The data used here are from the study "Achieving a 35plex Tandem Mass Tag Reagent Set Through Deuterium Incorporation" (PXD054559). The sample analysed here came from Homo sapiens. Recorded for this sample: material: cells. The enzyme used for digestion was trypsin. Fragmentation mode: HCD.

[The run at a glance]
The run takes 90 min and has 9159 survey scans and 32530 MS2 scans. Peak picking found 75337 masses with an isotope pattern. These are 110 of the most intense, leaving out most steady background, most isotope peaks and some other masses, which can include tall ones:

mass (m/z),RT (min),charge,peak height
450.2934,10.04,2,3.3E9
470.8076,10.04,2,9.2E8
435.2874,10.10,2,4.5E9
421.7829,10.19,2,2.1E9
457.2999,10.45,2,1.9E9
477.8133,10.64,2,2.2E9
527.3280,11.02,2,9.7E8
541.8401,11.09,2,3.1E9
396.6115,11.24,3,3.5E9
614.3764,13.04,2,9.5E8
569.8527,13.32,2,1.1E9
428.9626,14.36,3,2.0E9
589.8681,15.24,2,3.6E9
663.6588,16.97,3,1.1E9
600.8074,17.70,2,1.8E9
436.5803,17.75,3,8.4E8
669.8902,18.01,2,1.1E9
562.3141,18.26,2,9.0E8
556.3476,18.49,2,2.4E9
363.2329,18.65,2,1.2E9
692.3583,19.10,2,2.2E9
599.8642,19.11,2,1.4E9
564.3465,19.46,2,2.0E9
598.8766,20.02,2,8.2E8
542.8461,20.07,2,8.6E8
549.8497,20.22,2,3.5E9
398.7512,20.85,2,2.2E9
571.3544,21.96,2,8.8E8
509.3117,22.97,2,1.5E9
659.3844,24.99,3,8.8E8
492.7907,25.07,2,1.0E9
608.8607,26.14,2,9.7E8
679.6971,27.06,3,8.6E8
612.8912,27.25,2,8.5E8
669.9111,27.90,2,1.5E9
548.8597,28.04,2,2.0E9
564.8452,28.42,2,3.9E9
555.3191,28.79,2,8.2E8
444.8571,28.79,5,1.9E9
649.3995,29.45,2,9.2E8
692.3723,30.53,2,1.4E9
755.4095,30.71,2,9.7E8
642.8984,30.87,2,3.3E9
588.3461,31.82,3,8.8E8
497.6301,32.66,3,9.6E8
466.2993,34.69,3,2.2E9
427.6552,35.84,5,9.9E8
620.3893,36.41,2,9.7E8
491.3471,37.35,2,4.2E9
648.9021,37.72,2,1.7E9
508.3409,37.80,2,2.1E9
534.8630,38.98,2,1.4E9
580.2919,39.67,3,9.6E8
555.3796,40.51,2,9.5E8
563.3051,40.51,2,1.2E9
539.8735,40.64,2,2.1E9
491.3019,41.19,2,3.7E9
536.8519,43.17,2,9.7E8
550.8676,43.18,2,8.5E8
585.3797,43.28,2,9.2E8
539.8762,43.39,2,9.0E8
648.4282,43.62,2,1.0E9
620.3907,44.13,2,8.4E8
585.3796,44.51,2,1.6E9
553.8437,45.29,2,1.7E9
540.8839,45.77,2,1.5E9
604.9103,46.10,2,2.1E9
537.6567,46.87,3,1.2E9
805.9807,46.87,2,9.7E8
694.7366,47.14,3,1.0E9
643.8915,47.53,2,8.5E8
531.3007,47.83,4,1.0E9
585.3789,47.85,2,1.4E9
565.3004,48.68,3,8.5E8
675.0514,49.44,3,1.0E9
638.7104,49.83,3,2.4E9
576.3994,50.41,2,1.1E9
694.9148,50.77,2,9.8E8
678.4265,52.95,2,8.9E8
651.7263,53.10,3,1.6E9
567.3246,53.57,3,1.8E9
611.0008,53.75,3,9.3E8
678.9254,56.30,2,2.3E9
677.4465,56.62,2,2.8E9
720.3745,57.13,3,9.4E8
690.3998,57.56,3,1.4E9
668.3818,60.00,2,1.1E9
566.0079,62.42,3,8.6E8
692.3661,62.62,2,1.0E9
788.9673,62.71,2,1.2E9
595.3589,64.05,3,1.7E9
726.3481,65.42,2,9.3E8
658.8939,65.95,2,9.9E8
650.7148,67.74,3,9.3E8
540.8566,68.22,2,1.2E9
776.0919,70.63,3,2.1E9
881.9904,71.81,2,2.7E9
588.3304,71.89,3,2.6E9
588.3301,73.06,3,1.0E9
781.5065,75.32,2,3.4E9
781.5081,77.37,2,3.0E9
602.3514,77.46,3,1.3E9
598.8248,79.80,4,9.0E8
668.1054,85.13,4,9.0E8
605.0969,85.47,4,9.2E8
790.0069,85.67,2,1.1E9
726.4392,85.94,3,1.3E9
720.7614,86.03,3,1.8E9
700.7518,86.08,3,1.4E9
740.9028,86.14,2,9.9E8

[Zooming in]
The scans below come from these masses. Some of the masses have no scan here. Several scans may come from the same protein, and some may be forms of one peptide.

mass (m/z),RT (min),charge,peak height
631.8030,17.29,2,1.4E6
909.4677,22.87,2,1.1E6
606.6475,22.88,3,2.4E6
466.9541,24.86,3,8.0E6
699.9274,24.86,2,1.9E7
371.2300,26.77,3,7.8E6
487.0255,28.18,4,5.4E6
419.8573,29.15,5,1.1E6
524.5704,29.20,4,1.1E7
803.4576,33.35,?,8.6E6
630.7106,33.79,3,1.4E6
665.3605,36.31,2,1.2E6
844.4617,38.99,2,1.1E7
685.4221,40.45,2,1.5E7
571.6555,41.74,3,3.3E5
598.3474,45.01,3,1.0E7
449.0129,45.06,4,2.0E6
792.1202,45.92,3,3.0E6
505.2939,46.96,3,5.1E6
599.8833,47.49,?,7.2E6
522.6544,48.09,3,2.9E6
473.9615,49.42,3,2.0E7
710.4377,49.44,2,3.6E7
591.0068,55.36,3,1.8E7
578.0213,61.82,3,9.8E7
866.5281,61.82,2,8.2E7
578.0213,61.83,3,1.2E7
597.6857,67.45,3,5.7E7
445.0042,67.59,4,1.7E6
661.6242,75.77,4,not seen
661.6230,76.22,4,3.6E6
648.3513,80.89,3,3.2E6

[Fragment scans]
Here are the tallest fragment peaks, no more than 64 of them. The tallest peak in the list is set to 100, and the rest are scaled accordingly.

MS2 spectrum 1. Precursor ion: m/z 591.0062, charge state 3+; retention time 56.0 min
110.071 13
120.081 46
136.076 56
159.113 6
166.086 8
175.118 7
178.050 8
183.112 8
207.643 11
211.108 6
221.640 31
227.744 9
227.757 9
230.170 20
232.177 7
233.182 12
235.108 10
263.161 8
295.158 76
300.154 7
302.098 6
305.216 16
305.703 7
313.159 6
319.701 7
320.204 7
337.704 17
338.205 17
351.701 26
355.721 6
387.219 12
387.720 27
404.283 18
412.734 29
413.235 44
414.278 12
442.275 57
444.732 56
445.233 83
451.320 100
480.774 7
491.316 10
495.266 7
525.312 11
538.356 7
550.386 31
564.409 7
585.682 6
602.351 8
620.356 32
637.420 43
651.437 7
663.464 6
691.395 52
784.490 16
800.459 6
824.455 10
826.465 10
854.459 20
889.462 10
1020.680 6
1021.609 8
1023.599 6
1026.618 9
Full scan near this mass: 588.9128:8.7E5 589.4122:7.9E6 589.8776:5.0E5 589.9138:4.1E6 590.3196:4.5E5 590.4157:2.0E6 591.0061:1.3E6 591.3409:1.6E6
Possible identities: {"(+304.21)-HM(+15.99)LADVFSVK(+304.21)": "99%"}
Interpreted peaks:
  451.320 y1+
  550.386 y2+
  637.420 y3+
  784.490 y4+
  442.275 b1+
  221.640 b1++
  295.158 b2++
  351.701 b3++
  387.219 b4++
  444.732 b5++
  525.312 b2-CH4SO+
  824.455 b5-CH4SO+
  414.278 a1+
  235.108 FS internal
  300.154 LAD internal
  110.071 H immonium
  120.081 F immonium
  305.216 tag ion

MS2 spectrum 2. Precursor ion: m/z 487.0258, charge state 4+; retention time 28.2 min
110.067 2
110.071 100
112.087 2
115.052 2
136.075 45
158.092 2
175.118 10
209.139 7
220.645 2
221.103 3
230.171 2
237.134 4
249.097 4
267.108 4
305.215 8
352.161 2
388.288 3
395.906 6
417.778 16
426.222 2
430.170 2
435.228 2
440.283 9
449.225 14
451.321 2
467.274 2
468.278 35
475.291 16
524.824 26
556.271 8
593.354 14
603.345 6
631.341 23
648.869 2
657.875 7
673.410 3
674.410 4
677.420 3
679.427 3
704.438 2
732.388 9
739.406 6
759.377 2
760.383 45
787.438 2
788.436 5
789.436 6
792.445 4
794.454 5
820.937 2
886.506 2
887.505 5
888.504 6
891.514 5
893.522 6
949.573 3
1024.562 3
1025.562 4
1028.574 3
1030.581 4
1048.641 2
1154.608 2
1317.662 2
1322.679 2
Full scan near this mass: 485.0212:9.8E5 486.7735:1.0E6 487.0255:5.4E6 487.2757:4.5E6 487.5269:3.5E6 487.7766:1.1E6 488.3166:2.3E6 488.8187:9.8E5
Possible identities: {"(+304.21)-YYEHVDINK(+304.21)R": "99%"}
Interpreted peaks:
  175.118 y1+
  417.778 y4++
  949.573 y5+
  475.291 y5++
  1048.641 y6+
  524.824 y6++
  593.354 y7++
  395.906 y7+++
  657.875 y8++
  739.406 y9++
  468.278 b1+
  631.341 b2+
  760.383 b3+
  449.225 b4++
  556.271 b6++
  158.092 y1-NH3+
  704.438 y3-NH3+
  648.869 y8-H2O++
  440.283 a1+
  603.345 a2+
  732.388 a3+
  209.139 HV-CO internal
  237.134 HV internal
  249.097 EH-H2O internal
  267.108 EH internal
  352.161 HVD internal
  430.170 YEH internal
  110.071 H immonium
  112.087 R-NH3 immonium
  136.075 Y immonium
  305.215 tag ion

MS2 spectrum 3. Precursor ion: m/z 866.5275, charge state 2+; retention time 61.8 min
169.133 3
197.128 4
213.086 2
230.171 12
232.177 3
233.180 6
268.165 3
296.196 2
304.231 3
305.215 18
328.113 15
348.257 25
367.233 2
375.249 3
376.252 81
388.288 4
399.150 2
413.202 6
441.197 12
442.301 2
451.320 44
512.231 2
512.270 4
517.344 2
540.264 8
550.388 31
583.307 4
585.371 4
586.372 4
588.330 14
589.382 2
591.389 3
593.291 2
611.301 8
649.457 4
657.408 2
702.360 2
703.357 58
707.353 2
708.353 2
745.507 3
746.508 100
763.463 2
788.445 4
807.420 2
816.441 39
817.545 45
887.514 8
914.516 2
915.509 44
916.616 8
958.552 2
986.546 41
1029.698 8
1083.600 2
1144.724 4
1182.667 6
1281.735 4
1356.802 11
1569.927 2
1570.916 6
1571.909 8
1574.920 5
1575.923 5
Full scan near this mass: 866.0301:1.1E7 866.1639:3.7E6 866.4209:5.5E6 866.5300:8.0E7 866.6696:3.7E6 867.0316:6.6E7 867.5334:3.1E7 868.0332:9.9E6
Possible identities: {"(+304.21)-APDDLVAPVVK(+304.21)": "99%"}
Interpreted peaks:
  451.320 y1+
  550.388 y2+
  649.457 y3+
  746.508 y4+
  817.545 y5+
  916.616 y6+
  1029.698 y7+
  1144.724 y8+
  1356.802 y10+
  376.252 b1+
  588.330 b3+
  703.357 b4+
  816.441 b5+
  915.509 b6+
  986.546 b7+
  1083.600 b8+
  1182.667 b9+
  1281.735 b10+
  348.257 a1+
  788.445 a5+
  887.514 a6+
  958.552 a7+
  169.133 PV-CO internal
  197.128 PV internal
  213.086 PD internal
  268.165 VAP internal
  296.196 PVV internal
  328.113 PDD internal
  367.233 VAPV internal
  441.197 PDDL internal
  540.264 PDDLV internal
  611.301 PDDLVA internal
  305.215 tag ion

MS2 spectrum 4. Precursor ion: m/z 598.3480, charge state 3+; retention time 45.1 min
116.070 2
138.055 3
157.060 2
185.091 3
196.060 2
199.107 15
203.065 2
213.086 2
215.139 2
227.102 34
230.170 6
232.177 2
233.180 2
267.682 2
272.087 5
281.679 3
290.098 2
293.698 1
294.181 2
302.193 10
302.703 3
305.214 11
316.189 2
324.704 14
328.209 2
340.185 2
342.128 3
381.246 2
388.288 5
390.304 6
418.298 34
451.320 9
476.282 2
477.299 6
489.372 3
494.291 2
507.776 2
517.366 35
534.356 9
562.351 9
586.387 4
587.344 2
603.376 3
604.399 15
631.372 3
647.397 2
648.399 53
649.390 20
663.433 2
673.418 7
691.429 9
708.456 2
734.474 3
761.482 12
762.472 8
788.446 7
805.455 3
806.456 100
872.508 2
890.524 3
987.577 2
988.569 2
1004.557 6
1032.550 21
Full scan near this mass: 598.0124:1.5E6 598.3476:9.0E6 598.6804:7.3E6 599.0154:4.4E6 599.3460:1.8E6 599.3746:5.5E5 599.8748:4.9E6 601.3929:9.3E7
Possible identities: {"(+304.21)-LVSSDPEINT(-18.01)K(+304.21)": "90%"}
Interpreted peaks:
  451.320 y1+
  534.356 y2+
  267.682 y2++
  648.399 y3+
  324.704 y3++
  761.482 y4+
  381.246 y4++
  890.524 y5+
  987.577 y6+
  494.291 y6++
  418.298 b1+
  517.366 b2+
  604.399 b3+
  691.429 b4+
  806.456 b5+
  1032.550 b7+
  631.372 y3-NH3+
  316.189 y3-NH3++
  872.508 y5-H2O+
  586.387 b3-H2O+
  673.418 b4-H2O+
  788.446 b5-H2O+
  390.304 a1+
  489.372 a2+
  663.433 a4+
  1004.557 a7+
  185.091 DP-CO internal
  199.107 PE-CO internal
  203.065 SD internal
  213.086 DP internal
  227.102 PE internal
  272.087 SSD-H2O internal
  290.098 SSD internal
  340.185 PEI internal
  342.128 DPE internal
  305.214 tag ion

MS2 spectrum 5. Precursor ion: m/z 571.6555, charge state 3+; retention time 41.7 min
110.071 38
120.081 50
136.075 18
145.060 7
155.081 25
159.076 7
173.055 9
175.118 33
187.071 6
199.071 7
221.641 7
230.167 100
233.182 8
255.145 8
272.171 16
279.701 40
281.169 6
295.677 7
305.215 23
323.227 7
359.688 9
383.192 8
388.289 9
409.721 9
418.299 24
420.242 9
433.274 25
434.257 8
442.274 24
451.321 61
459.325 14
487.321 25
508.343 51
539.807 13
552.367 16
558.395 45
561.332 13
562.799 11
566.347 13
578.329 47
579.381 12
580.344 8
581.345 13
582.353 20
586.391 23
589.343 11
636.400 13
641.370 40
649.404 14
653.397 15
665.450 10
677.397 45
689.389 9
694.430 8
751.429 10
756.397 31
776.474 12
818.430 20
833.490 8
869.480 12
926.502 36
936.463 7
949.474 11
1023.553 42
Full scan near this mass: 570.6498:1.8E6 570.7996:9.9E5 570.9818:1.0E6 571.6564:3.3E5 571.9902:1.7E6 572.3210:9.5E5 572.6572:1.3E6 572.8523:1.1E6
Possible identities: {"(+304.21)-IC(+57.02)VVGEN(+0.98)GAGK(+304.21)": "90%"}
Interpreted peaks:
  451.321 y1+
  508.343 y2+
  579.381 y3+
  636.400 y4+
  751.429 y5+
  418.299 b1+
  578.329 b2+
  677.397 b3+
  776.474 b4+
  833.490 b5+
  649.404 a3+
  305.215 tag ion

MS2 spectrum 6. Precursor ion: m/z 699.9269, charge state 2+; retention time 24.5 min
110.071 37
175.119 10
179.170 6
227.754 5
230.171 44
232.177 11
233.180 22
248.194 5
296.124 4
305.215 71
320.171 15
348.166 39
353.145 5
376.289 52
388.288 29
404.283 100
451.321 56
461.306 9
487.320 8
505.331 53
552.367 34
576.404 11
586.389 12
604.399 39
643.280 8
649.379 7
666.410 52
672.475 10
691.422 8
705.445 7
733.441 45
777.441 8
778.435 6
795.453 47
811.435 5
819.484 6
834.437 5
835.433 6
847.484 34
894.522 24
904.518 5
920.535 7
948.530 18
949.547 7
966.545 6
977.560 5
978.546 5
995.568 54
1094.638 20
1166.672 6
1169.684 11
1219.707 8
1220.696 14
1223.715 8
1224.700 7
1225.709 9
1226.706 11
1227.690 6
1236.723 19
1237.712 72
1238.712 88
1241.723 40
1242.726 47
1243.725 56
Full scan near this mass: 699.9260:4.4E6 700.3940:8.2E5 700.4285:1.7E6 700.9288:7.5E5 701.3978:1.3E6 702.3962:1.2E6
Possible identities: {"(+304.21)-VTVENTK(+304.21)": "99%"}
Interpreted peaks:
  451.321 y1+
  552.367 y2+
  666.410 y3+
  795.453 y4+
  894.522 y5+
  995.568 y6+
  404.283 b1+
  505.331 b2+
  604.399 b3+
  733.441 b4+
  847.484 b5+
  948.530 b6+
  649.379 y3-NH3+
  777.441 y4-H2O+
  977.560 y6-H2O+
  978.546 y6-NH3+
  487.320 b2-H2O+
  586.389 b3-H2O+
  376.289 a1+
  576.404 a3+
  705.445 a4+
  819.484 a5+
  920.535 a6+
  305.215 tag ion

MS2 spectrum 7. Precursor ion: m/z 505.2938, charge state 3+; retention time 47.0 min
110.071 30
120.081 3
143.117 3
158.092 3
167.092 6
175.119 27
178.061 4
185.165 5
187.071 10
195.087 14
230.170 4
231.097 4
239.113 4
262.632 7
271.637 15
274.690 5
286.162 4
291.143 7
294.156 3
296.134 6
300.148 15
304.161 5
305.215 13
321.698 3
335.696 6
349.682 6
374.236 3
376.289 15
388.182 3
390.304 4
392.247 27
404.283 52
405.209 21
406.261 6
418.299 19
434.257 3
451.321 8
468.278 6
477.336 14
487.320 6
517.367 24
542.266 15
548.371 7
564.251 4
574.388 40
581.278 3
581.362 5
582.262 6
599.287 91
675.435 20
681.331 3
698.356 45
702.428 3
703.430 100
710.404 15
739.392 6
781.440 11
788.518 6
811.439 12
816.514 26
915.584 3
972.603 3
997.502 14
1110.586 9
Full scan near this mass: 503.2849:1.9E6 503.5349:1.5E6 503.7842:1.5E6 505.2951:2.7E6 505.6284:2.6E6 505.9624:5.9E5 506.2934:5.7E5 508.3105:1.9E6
Possible identities: {"(+304.21)-VIGELVGHTER": "99%"}
Interpreted peaks:
  175.119 y1+
  304.161 y2+
  405.209 y3+
  542.266 y4+
  271.637 y4++
  599.287 y5+
  300.148 y5++
  698.356 y6+
  349.682 y6++
  811.439 y7+
  997.502 y9+
  1110.586 y10+
  404.283 b1+
  517.367 b2+
  574.388 b3+
  703.430 b4+
  816.514 b5+
  915.584 b6+
  972.603 b7+
  158.092 y1-NH3+
  388.182 y3-NH3+
  262.632 y4-H2O++
  581.278 y5-H2O+
  582.262 y5-NH3+
  291.143 y5-H2O++
  681.331 y6-NH3+
  376.289 a1+
  675.435 a4+
  788.518 a5+
  167.092 GH-CO internal
  187.071 GE internal
  195.087 GH internal
  231.097 TE internal
  239.113 HT internal
  294.156 VGH internal
  296.134 GHT internal
  110.071 H immonium
  305.215 tag ion

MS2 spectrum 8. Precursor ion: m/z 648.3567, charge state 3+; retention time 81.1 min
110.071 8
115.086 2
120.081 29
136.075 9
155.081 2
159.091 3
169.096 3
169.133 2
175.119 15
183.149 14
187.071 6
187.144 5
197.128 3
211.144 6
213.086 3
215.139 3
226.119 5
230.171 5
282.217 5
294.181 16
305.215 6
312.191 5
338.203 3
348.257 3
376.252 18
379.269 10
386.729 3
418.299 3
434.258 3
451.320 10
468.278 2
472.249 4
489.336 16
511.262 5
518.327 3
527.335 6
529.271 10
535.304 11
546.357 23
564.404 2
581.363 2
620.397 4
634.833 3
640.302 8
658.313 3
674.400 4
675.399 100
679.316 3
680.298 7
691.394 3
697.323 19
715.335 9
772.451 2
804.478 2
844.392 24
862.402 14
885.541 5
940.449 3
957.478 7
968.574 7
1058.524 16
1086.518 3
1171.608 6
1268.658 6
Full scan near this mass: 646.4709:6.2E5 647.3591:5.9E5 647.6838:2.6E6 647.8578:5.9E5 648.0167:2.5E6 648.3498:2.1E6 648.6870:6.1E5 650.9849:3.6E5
Possible identities: no confident match

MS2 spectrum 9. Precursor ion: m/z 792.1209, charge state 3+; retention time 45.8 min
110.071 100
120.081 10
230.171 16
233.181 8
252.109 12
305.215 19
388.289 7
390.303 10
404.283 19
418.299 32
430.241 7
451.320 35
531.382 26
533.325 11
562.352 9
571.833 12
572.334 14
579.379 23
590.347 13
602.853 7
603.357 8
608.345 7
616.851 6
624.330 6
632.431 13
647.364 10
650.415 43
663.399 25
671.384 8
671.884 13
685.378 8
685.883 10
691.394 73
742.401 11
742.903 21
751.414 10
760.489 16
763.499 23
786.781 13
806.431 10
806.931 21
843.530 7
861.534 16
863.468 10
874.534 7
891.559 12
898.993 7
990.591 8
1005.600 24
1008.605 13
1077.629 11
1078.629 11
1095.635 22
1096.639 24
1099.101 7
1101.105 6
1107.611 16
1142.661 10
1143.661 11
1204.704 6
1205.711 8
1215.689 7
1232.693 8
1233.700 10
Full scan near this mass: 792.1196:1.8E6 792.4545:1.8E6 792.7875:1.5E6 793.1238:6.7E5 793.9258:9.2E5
Possible identities: {"(+304.21)-LITQTFSHHNQLAQK(+304.21)": "99%"}
Interpreted peaks:
  451.320 y1+
  579.379 y2+
  650.415 y3+
  763.499 y4+
  891.559 y5+
  1005.600 y6+
  1142.661 y7+
  571.833 y7++
  418.299 b1+
  531.382 b2+
  632.431 b3+
  760.489 b4+
  861.534 b5+
  1008.605 b6+
  1095.635 b7+
  1232.693 b8+
  616.851 b8++
  685.378 b9++
  742.401 b10++
  806.431 b11++
  562.352 y2-NH3+
  874.534 y5-NH3+
  843.530 b5-H2O+
  990.591 b6-H2O+
  1077.629 b7-H2O+
  390.303 a1+
  1204.704 a8+
  252.109 HN internal
  110.071 H immonium
  120.081 F immonium
  305.215 tag ion
  572.334 y7++ 13C
  685.883 b9++ 13C
  1078.629 b7-H2O+ 13C
  1096.639 b7+ 13C
  1143.661 y7+ 13C
  1205.711 a8+ 13C
  1233.700 b8+ 13C

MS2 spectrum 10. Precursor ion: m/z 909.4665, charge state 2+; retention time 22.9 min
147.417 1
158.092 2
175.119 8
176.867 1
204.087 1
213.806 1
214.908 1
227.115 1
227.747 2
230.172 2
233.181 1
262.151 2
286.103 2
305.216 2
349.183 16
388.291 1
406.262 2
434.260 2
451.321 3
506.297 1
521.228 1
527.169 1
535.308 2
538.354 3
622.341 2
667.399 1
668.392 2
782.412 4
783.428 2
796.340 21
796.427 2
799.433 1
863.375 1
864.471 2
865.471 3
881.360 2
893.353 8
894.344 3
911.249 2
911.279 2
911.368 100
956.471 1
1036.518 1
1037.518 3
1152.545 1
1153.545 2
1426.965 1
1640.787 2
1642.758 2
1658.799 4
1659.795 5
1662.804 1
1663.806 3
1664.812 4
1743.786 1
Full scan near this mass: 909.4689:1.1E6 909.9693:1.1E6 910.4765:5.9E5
Possible identities: {"(+304.21)-TESLEGDDESK(+304.21)": "90%"}
Interpreted peaks:
  451.321 y1+
  538.354 y2+
  667.399 y3+
  406.262 b1+
  535.308 b2+
  622.341 b3+
  864.471 b5+
  1036.518 b7+
  305.216 tag ion

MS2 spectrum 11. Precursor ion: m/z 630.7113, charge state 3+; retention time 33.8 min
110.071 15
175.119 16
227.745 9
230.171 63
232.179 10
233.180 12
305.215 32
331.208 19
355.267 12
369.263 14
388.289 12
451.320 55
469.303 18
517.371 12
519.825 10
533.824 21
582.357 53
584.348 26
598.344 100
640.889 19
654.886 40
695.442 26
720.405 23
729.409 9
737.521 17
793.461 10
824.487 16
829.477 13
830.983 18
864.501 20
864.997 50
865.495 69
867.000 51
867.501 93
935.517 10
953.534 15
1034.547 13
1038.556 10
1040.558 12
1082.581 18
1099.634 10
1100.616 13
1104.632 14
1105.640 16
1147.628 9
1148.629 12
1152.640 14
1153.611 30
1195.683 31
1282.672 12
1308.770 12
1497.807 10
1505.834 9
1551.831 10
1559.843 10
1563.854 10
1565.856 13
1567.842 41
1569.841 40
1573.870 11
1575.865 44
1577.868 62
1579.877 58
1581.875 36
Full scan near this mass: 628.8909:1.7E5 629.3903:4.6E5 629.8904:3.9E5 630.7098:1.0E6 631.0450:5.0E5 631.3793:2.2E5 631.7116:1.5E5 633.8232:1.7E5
Possible identities: {"(+304.21)-K(+304.21)AEEEIMK(+304.21)": "99%"}
Interpreted peaks:
  451.320 y1+
  582.357 y2+
  695.442 y3+
  824.487 y4+
  953.534 y5+
  1082.581 y6+
  1153.611 y7+
  737.521 b1+
  369.263 b1++
  469.303 b3++
  533.824 b4++
  1195.683 b5+
  598.344 b5++
  1308.770 b6+
  654.886 b6++
  720.405 b7++
  935.517 y5-H2O+
  305.215 tag ion

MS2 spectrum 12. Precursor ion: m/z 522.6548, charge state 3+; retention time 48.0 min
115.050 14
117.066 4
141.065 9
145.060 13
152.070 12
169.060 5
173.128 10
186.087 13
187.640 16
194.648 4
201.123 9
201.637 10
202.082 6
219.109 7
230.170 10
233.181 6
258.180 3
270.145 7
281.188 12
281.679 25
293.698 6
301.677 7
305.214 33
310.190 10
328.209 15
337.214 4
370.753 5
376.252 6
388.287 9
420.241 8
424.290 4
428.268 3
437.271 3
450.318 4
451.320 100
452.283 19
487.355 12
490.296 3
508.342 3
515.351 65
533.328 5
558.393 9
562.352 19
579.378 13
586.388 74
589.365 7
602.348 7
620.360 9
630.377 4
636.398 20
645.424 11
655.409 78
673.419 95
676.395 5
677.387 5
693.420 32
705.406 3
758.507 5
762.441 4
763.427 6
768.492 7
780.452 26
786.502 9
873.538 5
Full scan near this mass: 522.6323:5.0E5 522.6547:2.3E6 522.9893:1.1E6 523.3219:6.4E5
Possible identities: {"(+304.21)-PLASLSGGQK(+304.21)": "99%"}
Interpreted peaks:
  451.320 y1+
  579.378 y2+
  636.398 y3+
  693.420 y4+
  780.452 y5+
  515.351 b2+
  586.388 b3+
  673.419 b4+
  786.502 b5+
  873.538 b6+
  562.352 y2-NH3+
  281.679 y2-NH3++
  310.190 y3-NH3++
  676.395 y4-NH3+
  762.441 y5-H2O+
  763.427 y5-NH3+
  655.409 b4-H2O+
  768.492 b5-H2O+
  487.355 a2+
  558.393 a3+
  645.424 a4+
  758.507 a5+
  115.050 GG internal
  117.066 SG-CO internal
  145.060 SG internal
  173.128 SL-CO internal
  186.087 GQ internal
  201.123 SL internal
  202.082 SGG internal
  305.214 tag ion

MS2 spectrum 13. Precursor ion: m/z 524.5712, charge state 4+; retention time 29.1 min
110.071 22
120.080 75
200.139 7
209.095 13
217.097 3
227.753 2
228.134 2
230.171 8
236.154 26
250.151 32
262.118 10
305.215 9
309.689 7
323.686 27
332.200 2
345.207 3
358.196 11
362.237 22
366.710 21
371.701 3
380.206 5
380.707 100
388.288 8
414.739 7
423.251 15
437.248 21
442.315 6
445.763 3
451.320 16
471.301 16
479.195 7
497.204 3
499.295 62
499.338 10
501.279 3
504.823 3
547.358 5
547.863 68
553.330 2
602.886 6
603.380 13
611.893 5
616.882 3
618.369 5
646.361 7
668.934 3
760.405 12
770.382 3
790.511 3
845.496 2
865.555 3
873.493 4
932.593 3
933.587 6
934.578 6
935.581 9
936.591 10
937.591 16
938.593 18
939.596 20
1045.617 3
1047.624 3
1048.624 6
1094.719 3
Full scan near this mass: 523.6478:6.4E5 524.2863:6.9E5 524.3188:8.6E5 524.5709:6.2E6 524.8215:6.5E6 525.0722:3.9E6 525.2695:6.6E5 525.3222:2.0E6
Possible identities: {"(+304.21)-GHFNIQPNK(+304.21)K(+304.21)": "99%"}
Interpreted peaks:
  451.320 y1+
  442.315 y2++
  499.338 y3++
  1094.719 y4+
  547.863 y4++
  611.893 y5++
  362.237 b1+
  499.295 b2+
  250.151 b2++
  646.361 b3+
  323.686 b3++
  760.405 b4+
  380.707 b4++
  873.493 b5+
  437.248 b5++
  501.279 b6++
  603.380 y5-NH3++
  371.701 b4-H2O++
  471.301 a2+
  618.369 a3+
  845.496 a5+
  200.139 NI-CO internal
  228.134 NI internal
  262.118 FN internal
  110.071 H immonium
  120.080 F immonium
  305.215 tag ion

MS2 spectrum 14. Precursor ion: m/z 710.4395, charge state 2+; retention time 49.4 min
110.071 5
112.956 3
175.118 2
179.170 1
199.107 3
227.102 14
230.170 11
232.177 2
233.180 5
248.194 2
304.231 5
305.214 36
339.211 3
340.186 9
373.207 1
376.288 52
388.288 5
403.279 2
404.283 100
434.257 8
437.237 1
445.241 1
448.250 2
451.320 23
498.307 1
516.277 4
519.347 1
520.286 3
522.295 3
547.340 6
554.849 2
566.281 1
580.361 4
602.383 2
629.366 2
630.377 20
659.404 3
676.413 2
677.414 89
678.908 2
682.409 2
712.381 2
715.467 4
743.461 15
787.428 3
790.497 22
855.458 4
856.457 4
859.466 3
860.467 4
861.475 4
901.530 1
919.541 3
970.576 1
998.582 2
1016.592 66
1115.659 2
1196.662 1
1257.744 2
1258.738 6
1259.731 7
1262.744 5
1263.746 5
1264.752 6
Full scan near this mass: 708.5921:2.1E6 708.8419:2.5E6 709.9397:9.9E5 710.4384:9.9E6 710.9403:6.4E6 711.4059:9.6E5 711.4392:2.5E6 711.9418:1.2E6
Possible identities: {"(+304.21)-VPELPEK(+304.21)": "99%"}
Interpreted peaks:
  451.320 y1+
  580.361 y2+
  677.414 y3+
  790.497 y4+
  919.541 y5+
  1016.592 y6+
  404.283 b1+
  630.377 b3+
  743.461 b4+
  659.404 y3-H2O+
  901.530 y5-H2O+
  998.582 y6-H2O+
  376.288 a1+
  602.383 a3+
  715.467 a4+
  199.107 PE-CO internal
  227.102 PE internal
  340.186 PEL internal
  437.237 PELP internal
  566.281 PELPE internal
  305.214 tag ion

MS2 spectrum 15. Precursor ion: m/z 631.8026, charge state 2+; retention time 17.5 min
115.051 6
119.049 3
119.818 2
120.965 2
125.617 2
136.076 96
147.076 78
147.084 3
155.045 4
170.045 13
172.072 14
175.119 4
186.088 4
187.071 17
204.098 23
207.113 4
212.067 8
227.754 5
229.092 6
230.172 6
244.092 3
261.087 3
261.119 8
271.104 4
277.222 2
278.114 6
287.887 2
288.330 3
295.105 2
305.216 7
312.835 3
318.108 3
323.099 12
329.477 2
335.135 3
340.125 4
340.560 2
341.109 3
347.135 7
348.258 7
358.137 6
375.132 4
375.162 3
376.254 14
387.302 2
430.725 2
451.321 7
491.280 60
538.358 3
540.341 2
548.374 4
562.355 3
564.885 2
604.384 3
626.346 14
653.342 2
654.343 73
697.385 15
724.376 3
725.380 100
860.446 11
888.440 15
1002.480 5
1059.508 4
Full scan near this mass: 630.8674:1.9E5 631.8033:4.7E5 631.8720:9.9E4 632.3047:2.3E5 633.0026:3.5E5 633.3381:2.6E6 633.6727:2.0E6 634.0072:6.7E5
Possible identities: {"(+304.21)-ADYAYNGGQ": "99%"}
Interpreted peaks:
  147.076 y1+
  204.098 y2+
  261.119 y3+
  375.162 y4+
  376.254 b1+
  491.280 b2+
  654.343 b3+
  725.380 b4+
  888.440 b5+
  1002.480 b6+
  1059.508 b7+
  186.088 y2-H2O+
  187.071 y2-NH3+
  244.092 y3-NH3+
  358.137 y4-NH3+
  348.258 a1+
  626.346 a3+
  697.385 a4+
  860.446 a5+
  115.051 GG internal
  172.072 NG internal
  229.092 NGG internal
  278.114 YN internal
  335.135 YNG internal
  136.076 Y immonium
  305.216 tag ion

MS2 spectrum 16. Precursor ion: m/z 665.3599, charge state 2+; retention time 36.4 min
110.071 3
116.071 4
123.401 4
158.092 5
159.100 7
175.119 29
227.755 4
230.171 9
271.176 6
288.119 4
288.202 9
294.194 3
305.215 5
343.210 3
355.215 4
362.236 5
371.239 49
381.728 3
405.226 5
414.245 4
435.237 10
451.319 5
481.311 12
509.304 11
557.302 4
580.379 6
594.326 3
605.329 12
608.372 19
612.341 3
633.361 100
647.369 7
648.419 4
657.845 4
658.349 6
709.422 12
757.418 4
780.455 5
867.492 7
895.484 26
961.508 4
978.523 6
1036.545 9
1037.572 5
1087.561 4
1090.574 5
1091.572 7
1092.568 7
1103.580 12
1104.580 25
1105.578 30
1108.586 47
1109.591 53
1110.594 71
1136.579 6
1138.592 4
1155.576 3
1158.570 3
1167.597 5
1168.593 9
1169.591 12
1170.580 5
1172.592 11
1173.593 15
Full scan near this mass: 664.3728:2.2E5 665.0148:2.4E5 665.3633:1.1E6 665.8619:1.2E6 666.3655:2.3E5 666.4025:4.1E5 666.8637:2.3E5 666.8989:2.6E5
Possible identities: {"(+304.21)-GFVTADM(+15.99)IR": "99%"}
Interpreted peaks:
  175.119 y1+
  288.202 y2+
  435.237 y3+
  362.236 b1+
  509.304 b2+
  608.372 b3+
  709.422 b4+
  780.455 b5+
  895.484 b6+
  158.092 y1-NH3+
  271.176 y2-NH3+
  371.239 y3-CH4SO+
  557.302 y5-CH4SO+
  658.349 y6-CH4SO+
  757.418 y7-CH4SO+
  978.523 b7-CH4SO+
  481.311 a2+
  580.379 a3+
  867.492 a6+
  633.361 precursor-CH4SO++
  305.215 tag ion

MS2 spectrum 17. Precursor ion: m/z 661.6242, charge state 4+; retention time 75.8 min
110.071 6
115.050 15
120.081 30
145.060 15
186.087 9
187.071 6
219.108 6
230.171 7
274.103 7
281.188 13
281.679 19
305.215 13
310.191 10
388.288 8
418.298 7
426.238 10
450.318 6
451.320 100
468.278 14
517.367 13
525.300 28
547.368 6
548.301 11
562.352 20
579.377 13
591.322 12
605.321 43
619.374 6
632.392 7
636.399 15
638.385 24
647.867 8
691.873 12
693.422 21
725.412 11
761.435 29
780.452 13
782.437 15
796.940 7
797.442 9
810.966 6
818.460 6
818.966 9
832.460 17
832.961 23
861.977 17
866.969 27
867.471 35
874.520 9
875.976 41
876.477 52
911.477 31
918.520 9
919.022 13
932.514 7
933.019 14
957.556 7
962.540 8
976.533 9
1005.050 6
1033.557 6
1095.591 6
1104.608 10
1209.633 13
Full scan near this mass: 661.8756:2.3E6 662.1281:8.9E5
Against scan 12, the neutral mass is about 1077.53 Da heavier. The peaks in common include scan 12's y1+, y2+, y3+, y4+ and y5+.
Possible identities: {"(+304.21)-YGISGELAMRPLASLSGGQK(+304.21)": "99%"}
Interpreted peaks:
  451.320 y1+
  579.377 y2+
  636.399 y3+
  693.422 y4+
  780.452 y5+
  468.278 b1+
  525.300 b2+
  638.385 b3+
  725.412 b4+
  782.437 b5+
  911.477 b6+
  1095.591 b8+
  691.873 b10++
  796.940 b12++
  832.460 b13++
  875.976 b14++
  932.514 b15++
  562.352 y2-NH3+
  281.679 y2-NH3++
  619.374 y3-NH3+
  310.191 y3-NH3++
  866.969 b14-H2O++
  867.471 b14-NH3++
  115.050 GG internal
  145.060 SG internal
  186.087 GQ internal
  187.071 GE internal
  274.103 SGE internal
  305.215 tag ion
  797.442 b12++ 13C
  832.961 b13++ 13C
  876.477 b14++ 13C
  933.019 b15++ 13C

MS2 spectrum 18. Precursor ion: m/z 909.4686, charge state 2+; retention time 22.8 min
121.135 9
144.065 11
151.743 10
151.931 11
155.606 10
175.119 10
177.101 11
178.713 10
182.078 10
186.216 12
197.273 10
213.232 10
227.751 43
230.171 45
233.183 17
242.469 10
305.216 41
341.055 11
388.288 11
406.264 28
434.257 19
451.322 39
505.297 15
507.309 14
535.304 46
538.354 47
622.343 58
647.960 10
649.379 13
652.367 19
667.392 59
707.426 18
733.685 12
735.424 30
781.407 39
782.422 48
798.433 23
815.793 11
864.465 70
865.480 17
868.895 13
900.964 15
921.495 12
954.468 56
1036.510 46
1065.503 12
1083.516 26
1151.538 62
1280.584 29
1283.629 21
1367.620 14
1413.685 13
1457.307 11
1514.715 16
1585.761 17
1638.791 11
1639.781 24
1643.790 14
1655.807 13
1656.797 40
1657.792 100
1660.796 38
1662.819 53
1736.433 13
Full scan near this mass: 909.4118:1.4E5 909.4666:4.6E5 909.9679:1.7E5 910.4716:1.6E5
Same precursor as scan 10 and at about the same time. Recurring here: scan 10's b1+, b2+, b3+, b5+, b7+, y1+, y2+ and y3+.
Possible identities: {"(+304.21)-TESLEGDDESK(+304.21)": "99%"}
Interpreted peaks:
  451.322 y1+
  538.354 y2+
  667.392 y3+
  782.422 y4+
  954.468 y6+
  1083.516 y7+
  1283.629 y9+
  406.264 b1+
  535.304 b2+
  622.343 b3+
  735.424 b4+
  864.465 b5+
  921.495 b6+
  1036.510 b7+
  1151.538 b8+
  1280.584 b9+
  1367.620 b10+
  649.379 y3-H2O+
  1065.503 y7-H2O+
  507.309 a2+
  707.426 a4+
  900.964 precursor-NH3++
  305.216 tag ion

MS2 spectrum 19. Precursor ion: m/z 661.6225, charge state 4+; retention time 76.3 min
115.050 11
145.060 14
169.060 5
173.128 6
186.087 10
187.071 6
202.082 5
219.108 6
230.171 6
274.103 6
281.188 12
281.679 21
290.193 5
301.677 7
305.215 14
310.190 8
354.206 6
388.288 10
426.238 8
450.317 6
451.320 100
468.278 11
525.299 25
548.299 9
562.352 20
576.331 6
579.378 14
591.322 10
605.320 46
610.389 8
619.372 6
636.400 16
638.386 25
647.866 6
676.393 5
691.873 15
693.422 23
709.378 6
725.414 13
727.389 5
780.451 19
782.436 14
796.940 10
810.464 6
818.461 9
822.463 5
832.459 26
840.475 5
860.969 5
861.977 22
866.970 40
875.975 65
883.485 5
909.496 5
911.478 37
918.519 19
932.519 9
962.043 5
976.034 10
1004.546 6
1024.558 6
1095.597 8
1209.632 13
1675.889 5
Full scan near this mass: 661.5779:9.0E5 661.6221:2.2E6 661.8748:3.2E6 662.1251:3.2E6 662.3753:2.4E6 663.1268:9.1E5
Same precursor as scan 17. Shared peaks include scan 17's b13++, b14++, b15++, y1+, y2+, y3+, y4+ and y5+.
Possible identities: {"(+304.21)-YGISGELAMRPLASLSGGQK(+304.21)": "99%"}
Interpreted peaks:
  451.320 y1+
  579.378 y2+
  290.193 y2++
  636.400 y3+
  693.422 y4+
  780.451 y5+
  810.464 y13++
  468.278 b1+
  525.299 b2+
  638.386 b3+
  725.414 b4+
  782.436 b5+
  911.478 b6+
  1024.558 b7+
  1095.597 b8+
  691.873 b10++
  796.940 b12++
  832.459 b13++
  875.975 b14++
  932.519 b15++
  976.034 b16++
  1004.546 b17++
  562.352 y2-NH3+
  281.679 y2-NH3++
  619.372 y3-NH3+
  310.190 y3-NH3++
  676.393 y4-NH3+
  866.970 b14-H2O++
  610.389 a3+
  883.485 a6+
  115.050 GG internal
  145.060 SG internal
  169.060 GE-H2O internal
  186.087 GQ internal
  187.071 GE internal
  202.082 SGG internal
  274.103 SGE internal
  305.215 tag ion

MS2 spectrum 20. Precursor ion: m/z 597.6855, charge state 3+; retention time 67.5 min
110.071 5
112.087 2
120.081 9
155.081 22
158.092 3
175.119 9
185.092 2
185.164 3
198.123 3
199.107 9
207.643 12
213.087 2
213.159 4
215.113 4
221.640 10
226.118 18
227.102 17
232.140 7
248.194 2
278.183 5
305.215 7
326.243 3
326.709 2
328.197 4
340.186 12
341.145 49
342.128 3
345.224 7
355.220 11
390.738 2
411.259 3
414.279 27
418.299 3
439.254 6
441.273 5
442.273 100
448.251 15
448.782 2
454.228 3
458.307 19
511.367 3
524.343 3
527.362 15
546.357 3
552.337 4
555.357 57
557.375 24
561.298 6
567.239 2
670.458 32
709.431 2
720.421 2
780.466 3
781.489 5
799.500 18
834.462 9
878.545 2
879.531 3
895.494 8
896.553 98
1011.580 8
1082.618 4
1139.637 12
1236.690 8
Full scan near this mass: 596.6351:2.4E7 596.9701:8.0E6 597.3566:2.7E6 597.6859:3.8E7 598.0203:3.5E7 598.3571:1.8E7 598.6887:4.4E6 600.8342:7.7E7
Possible identities: {"(+304.21)-HLPGADPELVLLGR": "99%"}
Interpreted peaks:
  175.119 y1+
  232.140 y2+
  345.224 y3+
  458.307 y4+
  557.375 y5+
  670.458 y6+
  799.500 y7+
  896.553 y8+
  448.782 y8++
  1011.580 y9+
  1082.618 y10+
  1139.637 y11+
  1236.690 y12+
  442.273 b1+
  221.640 b1++
  555.357 b2+
  278.183 b2++
  326.709 b3++
  709.431 b4+
  355.220 b4++
  780.466 b5+
  390.738 b5++
  895.494 b6+
  448.251 b6++
  561.298 b8++
  158.092 y1-NH3+
  215.113 y2-NH3+
  328.197 y3-NH3+
  781.489 y7-H2O+
  878.545 y8-H2O+
  879.531 y8-NH3+
  414.279 a1+
  527.362 a2+
  155.081 PG internal
  185.092 DP-CO internal
  185.164 LV-CO internal
  199.107 PE-CO internal
  213.087 DP internal
  213.159 LV internal
  226.118 PGA internal
  227.102 PE internal
  326.243 LVL internal
  340.186 PEL internal
  341.145 PGAD internal
  342.128 DPE internal
  439.254 PELV internal
  552.337 PELVL internal
  567.239 PGADPE internal
  110.071 H immonium
  112.087 R-NH3 immonium
  305.215 tag ion

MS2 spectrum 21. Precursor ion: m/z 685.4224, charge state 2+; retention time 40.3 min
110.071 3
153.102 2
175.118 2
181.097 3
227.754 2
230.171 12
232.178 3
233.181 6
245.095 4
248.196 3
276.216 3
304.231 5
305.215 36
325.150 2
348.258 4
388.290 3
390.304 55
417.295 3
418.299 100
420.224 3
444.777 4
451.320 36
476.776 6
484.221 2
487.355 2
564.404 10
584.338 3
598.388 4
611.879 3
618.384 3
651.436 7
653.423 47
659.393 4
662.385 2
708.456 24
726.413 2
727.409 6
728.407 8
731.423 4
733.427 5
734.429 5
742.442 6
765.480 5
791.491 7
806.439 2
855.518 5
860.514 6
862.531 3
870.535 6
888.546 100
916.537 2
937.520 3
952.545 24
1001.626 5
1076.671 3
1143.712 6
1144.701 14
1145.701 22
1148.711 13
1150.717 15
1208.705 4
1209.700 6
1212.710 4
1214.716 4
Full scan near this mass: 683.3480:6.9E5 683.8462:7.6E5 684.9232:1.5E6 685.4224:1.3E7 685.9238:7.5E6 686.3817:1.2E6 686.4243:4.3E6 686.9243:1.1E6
Possible identities: {"(+304.21)-LPM(+15.99)GSIK(+304.21)": "99%"}
Interpreted peaks:
  451.320 y1+
  564.404 y2+
  651.436 y3+
  708.456 y4+
  952.545 y6+
  476.776 y6++
  418.299 b1+
  662.385 b3+
  806.439 b5+
  791.491 y5-CH4SO+
  888.546 y6-CH4SO+
  444.777 y6-CH4SO++
  598.388 b3-CH4SO+
  742.442 b5-CH4SO+
  390.304 a1+
  487.355 a2+
  653.423 precursor-CH4SO++
  305.215 tag ion

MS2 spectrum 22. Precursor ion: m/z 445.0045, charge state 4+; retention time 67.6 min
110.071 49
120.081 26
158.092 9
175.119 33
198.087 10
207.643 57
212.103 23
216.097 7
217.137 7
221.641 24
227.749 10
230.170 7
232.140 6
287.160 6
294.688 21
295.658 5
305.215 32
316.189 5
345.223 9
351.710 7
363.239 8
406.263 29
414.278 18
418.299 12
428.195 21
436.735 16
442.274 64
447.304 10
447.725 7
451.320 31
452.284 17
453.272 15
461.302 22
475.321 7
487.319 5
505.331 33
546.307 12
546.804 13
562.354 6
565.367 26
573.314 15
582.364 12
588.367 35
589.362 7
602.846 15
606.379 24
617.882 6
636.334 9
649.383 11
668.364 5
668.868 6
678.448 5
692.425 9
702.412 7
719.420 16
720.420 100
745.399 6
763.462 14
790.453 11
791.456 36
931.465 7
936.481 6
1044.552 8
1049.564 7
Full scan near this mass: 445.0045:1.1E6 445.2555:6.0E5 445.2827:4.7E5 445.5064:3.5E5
Compared with scan 1, the neutral mass is about 5.99 Da heavier. The peaks in common include that scan's b1+, b1++ and y1+. Shifted by that mass, divided by the ion's charge: scan 1's b5++ to 447.725.
Possible identities: {"(+304.21)-HMLADVFSVK(+304.21) plus a sodium ion in place of a proton (+21.982 Da), site not determined": "65%", "something unlisted": "35%"}
Interpreted peaks:
  451.320 y1+
  546.307 y7++
  602.846 y8++
  668.364 y9++
  442.274 b1+
  221.641 b1++
  573.314 b2+
  287.160 b2++
  447.725 b5++
  414.278 a1+
  110.071 H immonium
  120.081 F immonium
  305.215 tag ion
  546.804 y7++ 13C
  668.868 y9++ 13C

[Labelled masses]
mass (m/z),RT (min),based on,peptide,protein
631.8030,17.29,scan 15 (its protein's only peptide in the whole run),(+304.21)-ADYAYNGGQ,UNC119B (rests on one peptide)
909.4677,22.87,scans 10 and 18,(+304.21)-TESLEGDDESK(+304.21),ZC3H13
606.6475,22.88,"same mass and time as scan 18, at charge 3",(+304.21)-TESLEGDDESK(+304.21),ZC3H13
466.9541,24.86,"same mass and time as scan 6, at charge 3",(+304.21)-VTVENTK(+304.21),ZC3H13
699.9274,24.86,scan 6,(+304.21)-VTVENTK(+304.21),ZC3H13
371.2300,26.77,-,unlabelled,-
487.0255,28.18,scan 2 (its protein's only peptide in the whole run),(+304.21)-YYEHVDINK(+304.21)R,AP4S1 (rests on one peptide)
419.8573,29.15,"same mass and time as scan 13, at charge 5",(+304.21)-GHFNIQPNK(+304.21)K(+304.21),CYB5R1
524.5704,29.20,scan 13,(+304.21)-GHFNIQPNK(+304.21)K(+304.21),CYB5R1
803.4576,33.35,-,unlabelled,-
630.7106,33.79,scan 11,(+304.21)-K(+304.21)AEEEIMK(+304.21),IGF2BP3
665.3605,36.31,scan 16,(+304.21)-GFVTADM(+15.99)IR,CYB5R1
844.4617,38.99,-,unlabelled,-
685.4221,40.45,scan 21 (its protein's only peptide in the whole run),(+304.21)-LPM(+15.99)GSIK(+304.21),UBFD1 (rests on one peptide)
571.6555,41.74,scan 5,(+304.21)-IC(+57.02)VVGEN(+0.98)GAGK(+304.21),ABCF3
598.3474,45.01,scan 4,(+304.21)-LVSSDPEINT(-18.01)K(+304.21),NUDC
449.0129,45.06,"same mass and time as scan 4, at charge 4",(+304.21)-LVSSDPEINT(-18.01)K(+304.21),NUDC
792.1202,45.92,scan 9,(+304.21)-LITQTFSHHNQLAQK(+304.21),NUDC
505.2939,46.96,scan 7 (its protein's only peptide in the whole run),(+304.21)-VIGELVGHTER,GEMIN5 (rests on one peptide)
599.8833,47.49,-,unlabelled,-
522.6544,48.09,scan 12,(+304.21)-PLASLSGGQK(+304.21),ABCF3
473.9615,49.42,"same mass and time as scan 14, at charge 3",(+304.21)-VPELPEK(+304.21),ZC3H13 (or a close relative)
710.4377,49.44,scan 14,(+304.21)-VPELPEK(+304.21),ZC3H13 (or a close relative)
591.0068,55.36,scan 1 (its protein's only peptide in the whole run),(+304.21)-HM(+15.99)LADVFSVK(+304.21),TSNAX (rests on one peptide)
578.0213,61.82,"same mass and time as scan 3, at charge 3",(+304.21)-APDDLVAPVVK(+304.21),PRPF4
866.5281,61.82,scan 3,(+304.21)-APDDLVAPVVK(+304.21),PRPF4
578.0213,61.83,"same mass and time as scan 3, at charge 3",(+304.21)-APDDLVAPVVK(+304.21),PRPF4
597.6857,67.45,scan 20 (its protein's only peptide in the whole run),(+304.21)-HLPGADPELVLLGR,SELENOM (rests on one peptide)
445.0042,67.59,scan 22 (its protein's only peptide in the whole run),(+304.21)-HMLADVFSVK(+304.21) with a sodium ion in place of a proton (+21.982 Da); the site is not settled (uncertain),"TSNAX, if the peptide is right (rests on one peptide)"
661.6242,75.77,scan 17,(+304.21)-YGISGELAMRPLASLSGGQK(+304.21),ABCF3
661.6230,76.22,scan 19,(+304.21)-YGISGELAMRPLASLSGGQK(+304.21),ABCF3
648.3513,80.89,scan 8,unlabelled,-

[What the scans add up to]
- Scans 4 and 9: 2 peptides of Nuclear migration protein nudC (NUDC, Q9Y266). These scans cover residues 54-68 and 257-267 of its 331 residues.
- Scans 5, 12, 17 and 19: 3 peptides of ATP-binding cassette sub-family F member 3 (ABCF3, Q9NUQ8). These scans cover residues 521-531 and 597-616 of its 709 residues.
- Scans 6, 10, 14 and 18: 3 peptides of Zinc finger CCCH domain-containing protein 13 (ZC3H13, Q5T200). These scans cover residues 8-14, 567-573 and 1436-1446 of its 1668 residues. 1 of the peptides could also come from a close relative.
- Scans 13 and 16: 2 peptides of NADH-cytochrome b5 reductase 1 (CYB5R1, Q9UHQ9). These scans cover residues 159-168 and 255-263 of its 305 residues.